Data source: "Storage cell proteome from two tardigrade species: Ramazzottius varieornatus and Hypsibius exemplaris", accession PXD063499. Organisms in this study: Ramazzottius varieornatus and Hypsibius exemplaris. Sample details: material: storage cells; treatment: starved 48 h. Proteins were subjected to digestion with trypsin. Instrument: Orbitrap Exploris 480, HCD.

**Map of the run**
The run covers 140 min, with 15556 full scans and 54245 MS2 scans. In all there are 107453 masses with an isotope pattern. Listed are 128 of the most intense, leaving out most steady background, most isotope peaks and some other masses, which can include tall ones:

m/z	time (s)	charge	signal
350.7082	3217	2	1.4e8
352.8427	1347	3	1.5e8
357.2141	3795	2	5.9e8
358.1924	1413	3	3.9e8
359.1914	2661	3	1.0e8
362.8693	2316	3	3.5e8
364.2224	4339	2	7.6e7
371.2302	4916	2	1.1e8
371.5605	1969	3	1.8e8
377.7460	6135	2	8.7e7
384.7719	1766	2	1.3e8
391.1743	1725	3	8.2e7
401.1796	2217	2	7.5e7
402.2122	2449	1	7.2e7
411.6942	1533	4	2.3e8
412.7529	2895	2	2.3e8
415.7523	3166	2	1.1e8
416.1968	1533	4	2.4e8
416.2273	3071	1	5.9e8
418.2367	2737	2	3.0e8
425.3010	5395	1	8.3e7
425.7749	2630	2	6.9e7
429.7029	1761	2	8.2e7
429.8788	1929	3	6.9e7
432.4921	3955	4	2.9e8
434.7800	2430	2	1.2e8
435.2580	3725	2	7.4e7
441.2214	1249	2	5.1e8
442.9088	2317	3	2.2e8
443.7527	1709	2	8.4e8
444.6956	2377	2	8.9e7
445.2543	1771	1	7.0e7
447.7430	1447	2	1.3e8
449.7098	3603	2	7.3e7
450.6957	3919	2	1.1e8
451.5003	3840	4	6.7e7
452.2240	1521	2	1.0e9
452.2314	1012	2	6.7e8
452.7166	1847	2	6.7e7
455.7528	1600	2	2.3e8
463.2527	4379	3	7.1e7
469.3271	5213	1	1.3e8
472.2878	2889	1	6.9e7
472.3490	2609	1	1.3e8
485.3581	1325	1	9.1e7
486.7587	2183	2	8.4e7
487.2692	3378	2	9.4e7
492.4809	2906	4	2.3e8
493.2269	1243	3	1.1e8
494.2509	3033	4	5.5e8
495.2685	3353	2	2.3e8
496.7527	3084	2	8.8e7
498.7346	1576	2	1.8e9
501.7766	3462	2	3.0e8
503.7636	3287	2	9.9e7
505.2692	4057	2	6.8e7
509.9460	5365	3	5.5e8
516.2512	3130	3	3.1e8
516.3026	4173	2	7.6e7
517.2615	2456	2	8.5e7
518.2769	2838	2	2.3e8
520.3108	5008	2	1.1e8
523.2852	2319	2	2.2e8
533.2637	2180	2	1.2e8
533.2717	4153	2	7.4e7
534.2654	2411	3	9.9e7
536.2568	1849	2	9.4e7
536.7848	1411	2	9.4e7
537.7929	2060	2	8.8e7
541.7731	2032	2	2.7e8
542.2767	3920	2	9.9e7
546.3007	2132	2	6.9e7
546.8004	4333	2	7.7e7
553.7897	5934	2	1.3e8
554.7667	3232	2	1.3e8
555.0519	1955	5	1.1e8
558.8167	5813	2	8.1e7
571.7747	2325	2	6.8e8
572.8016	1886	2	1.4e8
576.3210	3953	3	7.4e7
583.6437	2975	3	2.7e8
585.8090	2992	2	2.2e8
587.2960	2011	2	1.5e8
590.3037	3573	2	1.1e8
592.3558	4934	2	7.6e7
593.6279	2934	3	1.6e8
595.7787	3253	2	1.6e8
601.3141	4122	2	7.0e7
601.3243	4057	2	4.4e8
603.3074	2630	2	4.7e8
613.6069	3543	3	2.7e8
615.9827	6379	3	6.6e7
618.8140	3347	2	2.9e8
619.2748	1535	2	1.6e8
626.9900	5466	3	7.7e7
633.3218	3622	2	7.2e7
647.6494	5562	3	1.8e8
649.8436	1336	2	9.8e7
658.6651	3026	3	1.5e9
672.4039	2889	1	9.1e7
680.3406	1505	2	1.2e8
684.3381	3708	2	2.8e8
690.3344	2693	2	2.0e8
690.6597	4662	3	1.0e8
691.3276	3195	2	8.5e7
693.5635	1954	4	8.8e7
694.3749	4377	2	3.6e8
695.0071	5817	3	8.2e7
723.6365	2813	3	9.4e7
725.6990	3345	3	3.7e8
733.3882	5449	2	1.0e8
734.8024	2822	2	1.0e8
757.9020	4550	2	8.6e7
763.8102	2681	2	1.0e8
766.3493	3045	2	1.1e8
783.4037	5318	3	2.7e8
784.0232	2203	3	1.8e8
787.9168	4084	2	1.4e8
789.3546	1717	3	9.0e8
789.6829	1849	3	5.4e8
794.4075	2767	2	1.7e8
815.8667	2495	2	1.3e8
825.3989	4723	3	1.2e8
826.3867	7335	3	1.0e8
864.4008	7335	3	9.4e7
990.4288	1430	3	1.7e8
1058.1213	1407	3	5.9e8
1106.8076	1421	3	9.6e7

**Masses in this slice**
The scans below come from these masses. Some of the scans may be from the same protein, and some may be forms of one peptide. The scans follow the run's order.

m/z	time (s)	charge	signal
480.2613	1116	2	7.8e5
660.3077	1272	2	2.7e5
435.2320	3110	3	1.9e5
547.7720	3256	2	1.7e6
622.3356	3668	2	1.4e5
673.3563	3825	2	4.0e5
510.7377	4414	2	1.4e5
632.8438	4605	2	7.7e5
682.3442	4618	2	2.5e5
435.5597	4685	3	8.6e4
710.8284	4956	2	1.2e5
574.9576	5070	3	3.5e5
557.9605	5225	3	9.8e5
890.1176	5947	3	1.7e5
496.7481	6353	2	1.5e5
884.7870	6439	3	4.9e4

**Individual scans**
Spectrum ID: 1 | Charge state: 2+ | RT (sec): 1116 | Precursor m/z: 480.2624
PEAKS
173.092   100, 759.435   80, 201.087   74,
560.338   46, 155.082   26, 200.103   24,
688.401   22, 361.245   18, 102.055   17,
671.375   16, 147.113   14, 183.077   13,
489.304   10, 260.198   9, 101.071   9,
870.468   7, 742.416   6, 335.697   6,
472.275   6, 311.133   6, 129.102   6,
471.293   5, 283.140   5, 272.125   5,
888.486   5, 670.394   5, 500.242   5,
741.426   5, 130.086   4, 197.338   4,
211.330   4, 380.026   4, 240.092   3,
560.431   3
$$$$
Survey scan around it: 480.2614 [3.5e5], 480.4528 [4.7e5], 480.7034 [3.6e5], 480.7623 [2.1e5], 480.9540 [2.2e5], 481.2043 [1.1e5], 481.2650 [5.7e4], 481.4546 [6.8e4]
Peak assignments: y1 +K 147.113 | y2 +L 260.198 | y3 +T 361.245 | y4 +Q 489.304 | y5 +A 560.338 | y6 +Q 688.401 | y7 +A 759.435 | y8 +E 888.486 | b2 +AE 201.087 | b3 +A 272.125 | y1-H2O 129.102 | y1-NH3 130.086 | y4-H2O 471.293 | y4-NH3 472.275 | y6-H2O 670.394 | y6-NH3 671.375 | y6-H2O++ 335.697 | y7-H2O 741.426 | y7-NH3 742.416 | y8-H2O 870.468 | b2-H2O 183.077 | a2 173.092 | int(AQ) 200.103 | imm. Q 101.071 | imm. E 102.055
ID: AEAQAQTLK, 0.99

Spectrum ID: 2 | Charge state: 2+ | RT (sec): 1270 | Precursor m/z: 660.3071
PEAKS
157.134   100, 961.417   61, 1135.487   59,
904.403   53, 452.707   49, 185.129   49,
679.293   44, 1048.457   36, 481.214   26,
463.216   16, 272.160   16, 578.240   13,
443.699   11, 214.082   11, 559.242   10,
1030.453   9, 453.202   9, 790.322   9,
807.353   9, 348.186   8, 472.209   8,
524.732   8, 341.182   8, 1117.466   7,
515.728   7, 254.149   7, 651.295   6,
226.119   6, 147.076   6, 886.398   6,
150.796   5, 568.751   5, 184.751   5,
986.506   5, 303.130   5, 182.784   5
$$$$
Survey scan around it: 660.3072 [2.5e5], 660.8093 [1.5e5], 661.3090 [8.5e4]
Peak assignments: y3 +NSK 348.186 | y4 +D 463.216 | y5 +D 578.240 | y6 +T 679.293 | y7 +Q 807.353 | y8 +P 904.403 | y8++ 452.707 | y9 +G 961.417 | y9++ 481.214 | y10 +S 1048.457 | y10++ 524.732 | y11 +S 1135.487 | b2 +AL 185.129 | b3 +S 272.160 | y7-NH3 790.322 | y8-H2O 886.398 | y8-H2O++ 443.699 | y9-H2O++ 472.209 | y10-H2O 1030.453 | y10-H2O++ 515.728 | y11-H2O 1117.466 | y11-H2O++ 559.242 | b3-H2O 254.149 | b4-H2O 341.182 | a2 157.134 | precursor-H2O++ 651.295 | int(PQ) 226.119
ID: ALSSGPQTDDNSK, 0.99

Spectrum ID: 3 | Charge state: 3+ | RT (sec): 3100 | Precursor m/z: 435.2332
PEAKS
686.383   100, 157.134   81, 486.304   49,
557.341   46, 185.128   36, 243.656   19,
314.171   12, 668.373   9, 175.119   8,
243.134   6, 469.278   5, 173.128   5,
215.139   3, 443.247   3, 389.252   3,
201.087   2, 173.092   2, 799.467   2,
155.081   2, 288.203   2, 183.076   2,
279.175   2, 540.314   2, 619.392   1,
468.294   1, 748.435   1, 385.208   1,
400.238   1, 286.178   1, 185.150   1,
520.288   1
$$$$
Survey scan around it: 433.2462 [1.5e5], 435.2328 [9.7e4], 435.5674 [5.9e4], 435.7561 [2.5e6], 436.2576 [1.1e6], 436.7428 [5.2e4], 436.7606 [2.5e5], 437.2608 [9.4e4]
Peak assignments: y1 +R 175.119 | y2 +L 288.203 | y3 +T 389.252 | y4 +P 486.304 | y4++ 243.656 | y5 +A 557.341 | y5++ 279.175 | y6 +E 686.383 | y7 +L 799.467 | y7++ 400.238 | y4-H2O 468.294 | y4-NH3 469.278 | y5-NH3 540.314 | y6-H2O 668.373 | int(AL-CO) 157.134 | int(EA-CO) 173.092 | int(EA-H2O) 183.076 | int(AL) 185.128 | int(EA) 201.087 | int(TL) 215.139 | int(LE) 243.134 | int(ALE) 314.171 | int(ALEA) 385.208
ID: GC(+57.02)GRALEAPTLR picked at isotope +3, 0.99

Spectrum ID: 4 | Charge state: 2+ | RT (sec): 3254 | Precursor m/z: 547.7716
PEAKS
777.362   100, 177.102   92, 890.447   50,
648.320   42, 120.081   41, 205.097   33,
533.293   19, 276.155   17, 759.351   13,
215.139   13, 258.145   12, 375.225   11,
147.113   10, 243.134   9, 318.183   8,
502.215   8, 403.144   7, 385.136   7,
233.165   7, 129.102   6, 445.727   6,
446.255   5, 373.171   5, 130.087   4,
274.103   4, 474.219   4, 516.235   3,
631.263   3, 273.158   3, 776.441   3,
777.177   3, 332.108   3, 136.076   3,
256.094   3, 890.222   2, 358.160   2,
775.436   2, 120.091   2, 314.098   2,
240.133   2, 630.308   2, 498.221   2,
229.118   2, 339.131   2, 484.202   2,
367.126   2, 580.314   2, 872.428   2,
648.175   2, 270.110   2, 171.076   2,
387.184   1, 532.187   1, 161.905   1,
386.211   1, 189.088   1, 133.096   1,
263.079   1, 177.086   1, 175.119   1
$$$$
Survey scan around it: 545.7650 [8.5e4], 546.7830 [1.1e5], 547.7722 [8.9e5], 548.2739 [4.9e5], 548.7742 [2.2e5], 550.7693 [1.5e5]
Peak assignments: y1 +K 147.113 | y2 +E 276.155 | y3 +V 375.225 | y5 +SA 533.293 | y6 +D 648.320 | y7 +E 777.362 | y8 +I 890.447 | y8++ 445.727 | b2 +GF 205.097 | b3 +I 318.183 | y1-H2O 129.102 | y1-NH3 130.087 | y2-H2O 258.145 | y6-H2O 630.308 | y7-H2O 759.351 | y8-H2O 872.428 | a2 177.102 | int(IE-CO) 215.139 | int(VE) 229.118 | int(IE) 243.134 | int(DSA-H2O) 256.094 | int(DSA) 274.103 | int(EDS-H2O) 314.098 | int(EDS) 332.108 | int(IED) 358.160 | int(DSAV) 373.171 | int(SAVE) 387.184 | int(EDSA) 403.144 | imm. F 120.081
ID: GFIEDSAVEK, 0.99

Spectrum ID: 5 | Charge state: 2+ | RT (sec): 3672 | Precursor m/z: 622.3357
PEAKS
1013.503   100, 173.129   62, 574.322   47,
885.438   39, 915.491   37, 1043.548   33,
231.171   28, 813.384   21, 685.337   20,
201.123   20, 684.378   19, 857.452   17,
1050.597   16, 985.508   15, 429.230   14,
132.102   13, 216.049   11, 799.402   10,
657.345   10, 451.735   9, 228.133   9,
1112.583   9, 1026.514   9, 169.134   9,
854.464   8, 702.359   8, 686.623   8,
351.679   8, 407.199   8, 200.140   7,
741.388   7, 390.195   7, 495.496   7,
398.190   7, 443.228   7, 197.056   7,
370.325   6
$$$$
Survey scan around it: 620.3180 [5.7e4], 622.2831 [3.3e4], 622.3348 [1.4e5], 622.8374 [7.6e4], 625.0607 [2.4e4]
Peak assignments: y1 +L 132.102 | y2 +V 231.171 | y8 915.491 | y9 +Q 1043.548 | b2 +SL 201.123 | b8 885.438 | b8++ 443.228 | b9 +Q 1013.503 | y9-NH3 1026.514 | a2 173.129 | a8 857.452 | a9 985.508 | int(VQ-CO) 200.140 | int(VQ) 228.133
ID: SLQGDREVQVL, 0.99

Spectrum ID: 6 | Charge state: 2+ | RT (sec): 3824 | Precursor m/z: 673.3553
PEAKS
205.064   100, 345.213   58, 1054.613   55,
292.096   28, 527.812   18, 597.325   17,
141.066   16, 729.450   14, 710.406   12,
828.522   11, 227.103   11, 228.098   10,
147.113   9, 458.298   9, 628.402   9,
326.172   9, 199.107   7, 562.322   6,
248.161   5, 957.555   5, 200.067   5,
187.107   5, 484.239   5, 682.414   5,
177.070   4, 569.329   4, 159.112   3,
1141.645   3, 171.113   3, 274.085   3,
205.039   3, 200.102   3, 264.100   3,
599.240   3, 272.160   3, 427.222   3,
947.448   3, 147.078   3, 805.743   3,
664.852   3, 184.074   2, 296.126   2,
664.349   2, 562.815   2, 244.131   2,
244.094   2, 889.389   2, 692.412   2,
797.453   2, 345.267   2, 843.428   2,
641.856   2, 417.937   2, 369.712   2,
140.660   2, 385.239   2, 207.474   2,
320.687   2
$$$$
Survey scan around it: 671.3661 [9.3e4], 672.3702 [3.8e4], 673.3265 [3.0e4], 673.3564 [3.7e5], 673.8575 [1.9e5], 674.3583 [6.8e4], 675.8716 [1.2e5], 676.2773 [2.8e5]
Peak assignments: y1 +K 147.113 | y2 +T 248.161 | y3 +P 345.213 | y4 +I 458.298 | y6 +GI 628.402 | y7 +T 729.450 | y8 +V 828.522 | y9 +E 957.555 | y10 +P 1054.613 | y10++ 527.812 | y11 +S 1141.645 | b2 +M(+15.99)G 205.064 | b3 +S 292.096 | y11-H2O++ 562.322 | y11-NH3++ 562.815 | b2-CH4SO 141.066 | b3-CH4SO 228.098 | b3-H2O 274.085 | a2 177.070 | a3 264.100 | precursor-H2O++ 664.349 | int(GI) 171.113 | int(PT) 199.107 | int(PE) 227.103 | int(TGI) 272.160 | int(PEV) 326.172 | int(PEVT) 427.222 | int(PEVTG) 484.239 | int(PEVTGI) 597.325 | precursor-H2O++ isotope 664.852
ID: M(+15.99)GSPEVTGIIPTK, 0.99

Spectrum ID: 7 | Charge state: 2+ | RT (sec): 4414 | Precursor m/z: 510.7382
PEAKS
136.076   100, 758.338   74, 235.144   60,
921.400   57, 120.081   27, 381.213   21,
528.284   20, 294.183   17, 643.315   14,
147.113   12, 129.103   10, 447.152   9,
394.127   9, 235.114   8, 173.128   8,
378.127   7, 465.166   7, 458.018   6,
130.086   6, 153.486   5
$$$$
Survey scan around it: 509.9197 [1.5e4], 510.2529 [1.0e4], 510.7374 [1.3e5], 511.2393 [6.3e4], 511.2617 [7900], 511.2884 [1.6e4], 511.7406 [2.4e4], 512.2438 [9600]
Peak assignments: y1 +K 147.113 | y2 +F 294.183 | y3 +S 381.213 | y4 +F 528.284 | y5 +D 643.315 | y6 +D 758.338 | y7 +Y 921.400 | y1-H2O 129.103 | y1-NH3 130.086 | a2 235.144 | int(YDD) 394.127 | int(DDFS) 465.166 | imm. F 120.081 | imm. Y 136.076
ID: VYDDFSFK, 0.99

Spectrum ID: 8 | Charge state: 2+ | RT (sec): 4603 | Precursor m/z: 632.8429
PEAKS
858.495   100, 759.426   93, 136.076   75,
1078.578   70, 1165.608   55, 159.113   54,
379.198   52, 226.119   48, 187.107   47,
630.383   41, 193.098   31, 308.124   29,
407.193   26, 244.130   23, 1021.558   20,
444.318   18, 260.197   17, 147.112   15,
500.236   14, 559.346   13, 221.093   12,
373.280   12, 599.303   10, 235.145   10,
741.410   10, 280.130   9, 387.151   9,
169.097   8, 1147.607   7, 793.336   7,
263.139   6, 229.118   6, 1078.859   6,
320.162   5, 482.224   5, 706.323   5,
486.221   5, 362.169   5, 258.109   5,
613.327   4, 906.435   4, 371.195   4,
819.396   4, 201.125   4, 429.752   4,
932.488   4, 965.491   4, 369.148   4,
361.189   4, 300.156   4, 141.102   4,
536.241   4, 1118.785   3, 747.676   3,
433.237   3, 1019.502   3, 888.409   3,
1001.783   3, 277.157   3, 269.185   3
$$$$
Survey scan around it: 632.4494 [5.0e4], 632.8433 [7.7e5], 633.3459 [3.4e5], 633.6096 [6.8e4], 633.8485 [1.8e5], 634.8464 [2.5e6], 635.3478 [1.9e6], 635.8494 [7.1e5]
Peak assignments: y1 +K 147.112 | y2 +L 260.197 | y3 +L 373.280 | y4 +A 444.318 | y5 +D 559.346 | y6 +A 630.383 | y7 +E 759.426 | y8 +V 858.495 | y8++ 429.752 | y9 +Y 1021.558 | y10 +G 1078.578 | y11 +S 1165.608 | b2 +VS 187.107 | b3 +G 244.130 | b4 +Y 407.193 | y7-H2O 741.410 | y11-H2O 1147.607 | b2-H2O 169.097 | b3-H2O 226.119 | a2 159.113 | a4 379.198 | int(GY-CO) 193.098 | int(VE-CO) 201.125 | int(GY) 221.093 | int(VE) 229.118 | int(YV-CO) 235.145 | int(ADA) 258.109 | int(YV) 263.139 | int(VEA) 300.156 | int(SGY) 308.124 | int(GYV) 320.162 | int(ADAL) 371.195 | int(EADA) 387.151 | imm. Y 136.076
ID: VSGYVEADALLK, 0.99

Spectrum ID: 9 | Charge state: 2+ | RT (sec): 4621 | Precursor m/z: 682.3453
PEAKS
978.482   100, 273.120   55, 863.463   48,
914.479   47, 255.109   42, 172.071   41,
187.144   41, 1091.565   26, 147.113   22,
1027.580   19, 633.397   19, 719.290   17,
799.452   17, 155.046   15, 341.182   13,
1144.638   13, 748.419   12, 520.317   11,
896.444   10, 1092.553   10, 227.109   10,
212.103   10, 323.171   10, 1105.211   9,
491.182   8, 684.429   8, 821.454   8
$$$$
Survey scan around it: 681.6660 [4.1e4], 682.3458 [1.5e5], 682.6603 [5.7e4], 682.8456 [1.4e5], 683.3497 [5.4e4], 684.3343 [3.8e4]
Peak assignments: nothing assigned
ID: no peptide assigned

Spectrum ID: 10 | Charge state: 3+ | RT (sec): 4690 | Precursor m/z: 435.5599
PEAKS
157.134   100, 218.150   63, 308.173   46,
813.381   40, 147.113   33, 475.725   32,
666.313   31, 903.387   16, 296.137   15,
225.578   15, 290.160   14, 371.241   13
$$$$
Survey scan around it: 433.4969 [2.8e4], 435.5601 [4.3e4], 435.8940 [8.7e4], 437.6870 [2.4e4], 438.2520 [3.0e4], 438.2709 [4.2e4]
Peak assignments: y1 +K 147.113 | y2 +A 218.150 | y6 666.313 | y7 +F 813.381 | y8++ +H 475.725 | a2 157.134 | int(GLH) 308.173
ID: ALGLHFFGEDAK, 0.90

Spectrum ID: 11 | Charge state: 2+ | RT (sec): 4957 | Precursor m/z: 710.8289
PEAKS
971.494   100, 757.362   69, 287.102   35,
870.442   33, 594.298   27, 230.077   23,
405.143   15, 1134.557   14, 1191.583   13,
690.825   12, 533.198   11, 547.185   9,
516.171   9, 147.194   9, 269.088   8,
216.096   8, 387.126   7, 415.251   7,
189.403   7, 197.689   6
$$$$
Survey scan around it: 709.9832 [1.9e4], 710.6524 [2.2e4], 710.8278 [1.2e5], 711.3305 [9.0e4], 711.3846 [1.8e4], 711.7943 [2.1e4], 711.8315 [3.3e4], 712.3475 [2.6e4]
Peak assignments: y5 594.298 | y6 +Y 757.362 | y7 +I 870.442 | y8 +T 971.494 | y9 +Y 1134.557 | y10 +G 1191.583 | b2 +DN 230.077 | b3-H2O 269.088 | b5-H2O 533.198
ID: DNGYTIYSFQGR, 0.98

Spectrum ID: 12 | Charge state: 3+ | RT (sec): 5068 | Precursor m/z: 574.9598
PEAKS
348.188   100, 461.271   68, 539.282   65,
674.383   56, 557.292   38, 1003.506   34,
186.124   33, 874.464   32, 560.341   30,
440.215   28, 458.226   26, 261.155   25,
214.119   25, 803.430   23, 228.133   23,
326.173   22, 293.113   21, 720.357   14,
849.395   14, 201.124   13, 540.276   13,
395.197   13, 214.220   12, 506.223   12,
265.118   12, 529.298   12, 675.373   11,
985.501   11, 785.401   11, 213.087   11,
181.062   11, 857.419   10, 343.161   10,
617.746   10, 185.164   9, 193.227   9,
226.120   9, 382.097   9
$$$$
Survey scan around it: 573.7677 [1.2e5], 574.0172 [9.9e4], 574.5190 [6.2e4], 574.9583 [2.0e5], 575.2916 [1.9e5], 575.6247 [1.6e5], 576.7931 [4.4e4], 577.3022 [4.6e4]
Peak assignments: y2 +NK 261.155 | y3 +S 348.188 | y4 +I 461.271 | y5 +V 560.341 | y6 +N 674.383 | y7 +E 803.430 | y8 +A 874.464 | y9 +E 1003.506 | b4 458.226 | b5 +V 557.292 | b6 +Y 720.357 | b7 +E 849.395 | y9-H2O 985.501 | b2-H2O 213.087 | b3-H2O 326.173 | b4-H2O 440.215 | b5-H2O 539.282 | a5 529.298 | int(NV-CO) 186.124 | int(IS) 201.124 | int(NV) 214.119 | int(IN) 228.133 | int(YE-CO) 265.118 | int(YE) 293.113 | int(ENV) 343.161 | int(NVYE) 506.223
ID: ETINVYEAENVISNK, 0.90

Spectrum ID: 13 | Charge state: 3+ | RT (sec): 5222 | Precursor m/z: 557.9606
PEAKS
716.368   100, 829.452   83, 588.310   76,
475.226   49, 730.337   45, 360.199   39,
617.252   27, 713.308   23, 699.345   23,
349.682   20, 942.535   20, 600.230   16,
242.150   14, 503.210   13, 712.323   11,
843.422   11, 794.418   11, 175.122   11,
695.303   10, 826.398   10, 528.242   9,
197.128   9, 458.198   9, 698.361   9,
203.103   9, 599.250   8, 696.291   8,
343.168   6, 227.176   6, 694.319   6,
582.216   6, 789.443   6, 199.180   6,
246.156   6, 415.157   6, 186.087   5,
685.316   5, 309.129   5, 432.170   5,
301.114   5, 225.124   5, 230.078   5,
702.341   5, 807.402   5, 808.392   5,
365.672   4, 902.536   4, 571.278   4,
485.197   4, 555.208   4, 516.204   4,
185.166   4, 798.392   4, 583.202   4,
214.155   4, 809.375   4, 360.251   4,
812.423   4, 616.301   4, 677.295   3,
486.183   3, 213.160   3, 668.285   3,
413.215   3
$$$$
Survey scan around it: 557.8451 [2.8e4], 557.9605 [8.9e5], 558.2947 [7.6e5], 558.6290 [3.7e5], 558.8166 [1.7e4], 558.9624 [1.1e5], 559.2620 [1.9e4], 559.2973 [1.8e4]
Peak assignments: y2 +AR 246.156 | y3 +N 360.199 | y4 +D 475.226 | y5 +I 588.310 | y6 +Q 716.368 | y7 +L 829.452 | y8 +L 942.535 | b2 +TT 203.103 | b4 +DN 432.170 | b5 +A 503.210 | b6 +N 617.252 | b7 +I 730.337 | b8 +L 843.422 | y4-NH3 458.198 | y5-NH3 571.278 | y6-H2O 698.361 | y6-NH3 699.345 | y6-H2O++ 349.682 | y7-NH3 812.423 | b5-H2O 485.197 | b5-NH3 486.183 | b6-NH3 600.230 | b7-H2O 712.323 | b7-NH3 713.308 | b8-NH3 826.398 | a7 702.341 | int(NA) 186.087 | int(IL-CO) 199.180 | int(LQ-CO) 214.155 | int(IL) 227.176 | int(DN) 230.078 | int(LQ) 242.150 | int(DNA) 301.114 | int(NANI) 413.215 | int(DNAN) 415.157
ID: TTDNANILLQIDNAR, 0.99

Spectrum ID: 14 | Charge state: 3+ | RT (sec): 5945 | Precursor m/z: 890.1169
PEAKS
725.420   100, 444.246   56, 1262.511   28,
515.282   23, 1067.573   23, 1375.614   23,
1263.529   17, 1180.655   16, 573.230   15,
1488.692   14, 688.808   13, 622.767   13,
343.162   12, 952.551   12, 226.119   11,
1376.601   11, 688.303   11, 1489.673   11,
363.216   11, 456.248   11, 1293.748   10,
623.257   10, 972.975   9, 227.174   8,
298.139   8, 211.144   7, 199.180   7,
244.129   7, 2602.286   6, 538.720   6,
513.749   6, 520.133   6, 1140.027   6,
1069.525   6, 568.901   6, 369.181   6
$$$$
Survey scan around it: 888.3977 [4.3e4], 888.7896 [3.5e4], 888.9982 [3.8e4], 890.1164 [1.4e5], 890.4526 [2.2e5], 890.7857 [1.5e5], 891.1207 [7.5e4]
Peak assignments: y4 444.246 | y5 +A 515.282 | y7 +PI 725.420 | y7++ 363.216 | y9 +NI 952.551 | y10 +D 1067.573 | y11 +I 1180.655 | y12 +I 1293.748 | b2 +DK 244.129 | b10++ 538.720 | b12 +SV 1262.511 | b13 +I 1375.614 | b13++ 688.303 | b14 +I 1488.692 | b2-H2O 226.119 | b11-H2O++ 573.230 | b12-H2O++ 622.767 | b12-NH3++ 623.257 | int(II-CO) 199.180 | int(IP) 211.144 | int(II) 227.174 | int(PAE) 298.139 | int(IDN) 343.162 | int(IIDN) 456.248 | b13++ isotope 688.808
ID: DKPSEDAGM(+15.99)ESVIIIDNIPIAPAEK, 0.90

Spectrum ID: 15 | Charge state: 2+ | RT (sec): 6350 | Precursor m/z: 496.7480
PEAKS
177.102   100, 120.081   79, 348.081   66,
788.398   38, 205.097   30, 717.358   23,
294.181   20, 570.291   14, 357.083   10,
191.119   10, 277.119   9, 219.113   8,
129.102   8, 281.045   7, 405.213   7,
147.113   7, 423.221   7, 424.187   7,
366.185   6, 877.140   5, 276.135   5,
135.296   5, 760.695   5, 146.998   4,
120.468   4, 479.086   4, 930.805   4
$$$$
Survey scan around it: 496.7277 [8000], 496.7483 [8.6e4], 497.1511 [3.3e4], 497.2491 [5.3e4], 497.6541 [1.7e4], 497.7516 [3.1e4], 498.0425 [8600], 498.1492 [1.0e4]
Peak assignments: y1 +K 147.113 | y2 +F 294.181 | y3 +E 423.221 | y4 +F 570.291 | y5 +F 717.358 | y6 +A 788.398 | b2 +GF 205.097 | b3 +A 276.135 | y1-H2O 129.102 | y3-H2O 405.213 | a2 177.102 | int(FA-CO) 191.119 | int(FA) 219.113 | int(FE) 277.119 | int(FFE) 424.187 | imm. F 120.081
ID: GFAFFEFK, 0.99

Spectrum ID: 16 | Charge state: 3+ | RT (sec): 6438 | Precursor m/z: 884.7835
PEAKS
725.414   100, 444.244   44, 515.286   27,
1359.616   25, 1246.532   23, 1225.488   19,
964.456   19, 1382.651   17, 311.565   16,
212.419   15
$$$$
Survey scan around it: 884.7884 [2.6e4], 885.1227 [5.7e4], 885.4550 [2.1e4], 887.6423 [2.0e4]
Against scan 14, this peptide measures about 16.00 Da lighter. Shared peaks include that scan's y4, y5 and y7. Shifted by that mass: that scan's b12 to 1246.532, b13 to 1359.616.
Peak assignments: y4 444.244 | y5 +A 515.286 | y7 +PI 725.414 | b12 1246.532 | b13 +I 1359.616 | b18++ 964.456
ID: DKPSEDAGMESVIIIDNIPIAPAEK, 0.60; none of these, 0.40

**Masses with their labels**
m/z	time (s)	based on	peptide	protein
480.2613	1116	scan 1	AEAQAQTLK	Nudix hydrolase domain-containing protein (A0A1D1VRV0)
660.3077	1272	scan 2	ALSSGPQTDDNSK	Uncharacterized protein (A0A1D1UWG3)
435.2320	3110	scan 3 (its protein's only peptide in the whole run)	GC(+57.02)GRALEAPTLR picked at isotope +3	Protein quiver (A0A1D1VU07) (rests on one peptide)
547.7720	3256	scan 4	GFIEDSAVEK	Nudix hydrolase domain-containing protein (A0A1D1VRV0)
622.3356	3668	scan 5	SLQGDREVQVL	Uncharacterized protein (A0A1D1VZI1)
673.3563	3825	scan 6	M(+15.99)GSPEVTGIIPTK	Uncharacterized protein (A0A1D1UWG3)
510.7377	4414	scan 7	VYDDFSFK	Nudix hydrolase domain-containing protein (A0A1D1VRV0)
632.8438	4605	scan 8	VSGYVEADALLK	Nudix hydrolase domain-containing protein (A0A1D1VRV0)
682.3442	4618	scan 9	unknown	-
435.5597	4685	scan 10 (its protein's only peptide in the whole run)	ALGLHFFGEDAK	TauD/TfdA-like domain-containing protein (A0A1D1VNJ7) (rests on one peptide)
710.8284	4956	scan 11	DNGYTIYSFQGR	Eukaryotic translation initiation factor 3 subunit B (A0A1D1UMJ4)
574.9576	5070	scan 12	ETINVYEAENVISNK	Eukaryotic translation initiation factor 3 subunit B (A0A1D1UMJ4)
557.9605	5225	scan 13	TTDNANILLQIDNAR	-
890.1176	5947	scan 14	DKPSEDAGM(+15.99)ESVIIIDNIPIAPAEK	Eukaryotic translation initiation factor 3 subunit B (A0A1D1UMJ4)
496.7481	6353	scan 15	GFAFFEFK	Eukaryotic translation initiation factor 3 subunit B (A0A1D1UMJ4)
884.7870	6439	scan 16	DKPSEDAGMESVIIIDNIPIAPAEK (uncertain)	Eukaryotic translation initiation factor 3 subunit B (A0A1D1UMJ4), if the peptide is right

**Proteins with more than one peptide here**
- Scans 1, 4, 7 and 8: 4 peptides of Nudix hydrolase domain-containing protein (RvY_13416, A0A1D1VRV0). These scans cover residues 58-76, 87-94 and 153-164 of its 182 residues.
- Scans 2 and 6: 2 peptides of Uncharacterized protein (RvY_03805-1, A0A1D1UWG3). These scans cover residues 20-45 of its 100 residues.
- Scans 11, 12, 14 and 15: 4 peptides of Eukaryotic translation initiation factor 3 subunit B (RvY_01481-1, A0A1D1UMJ4). These scans cover residues 48-72, 110-117, 329-343 and 574-585 of its 704 residues. Scan 16 may belong here too.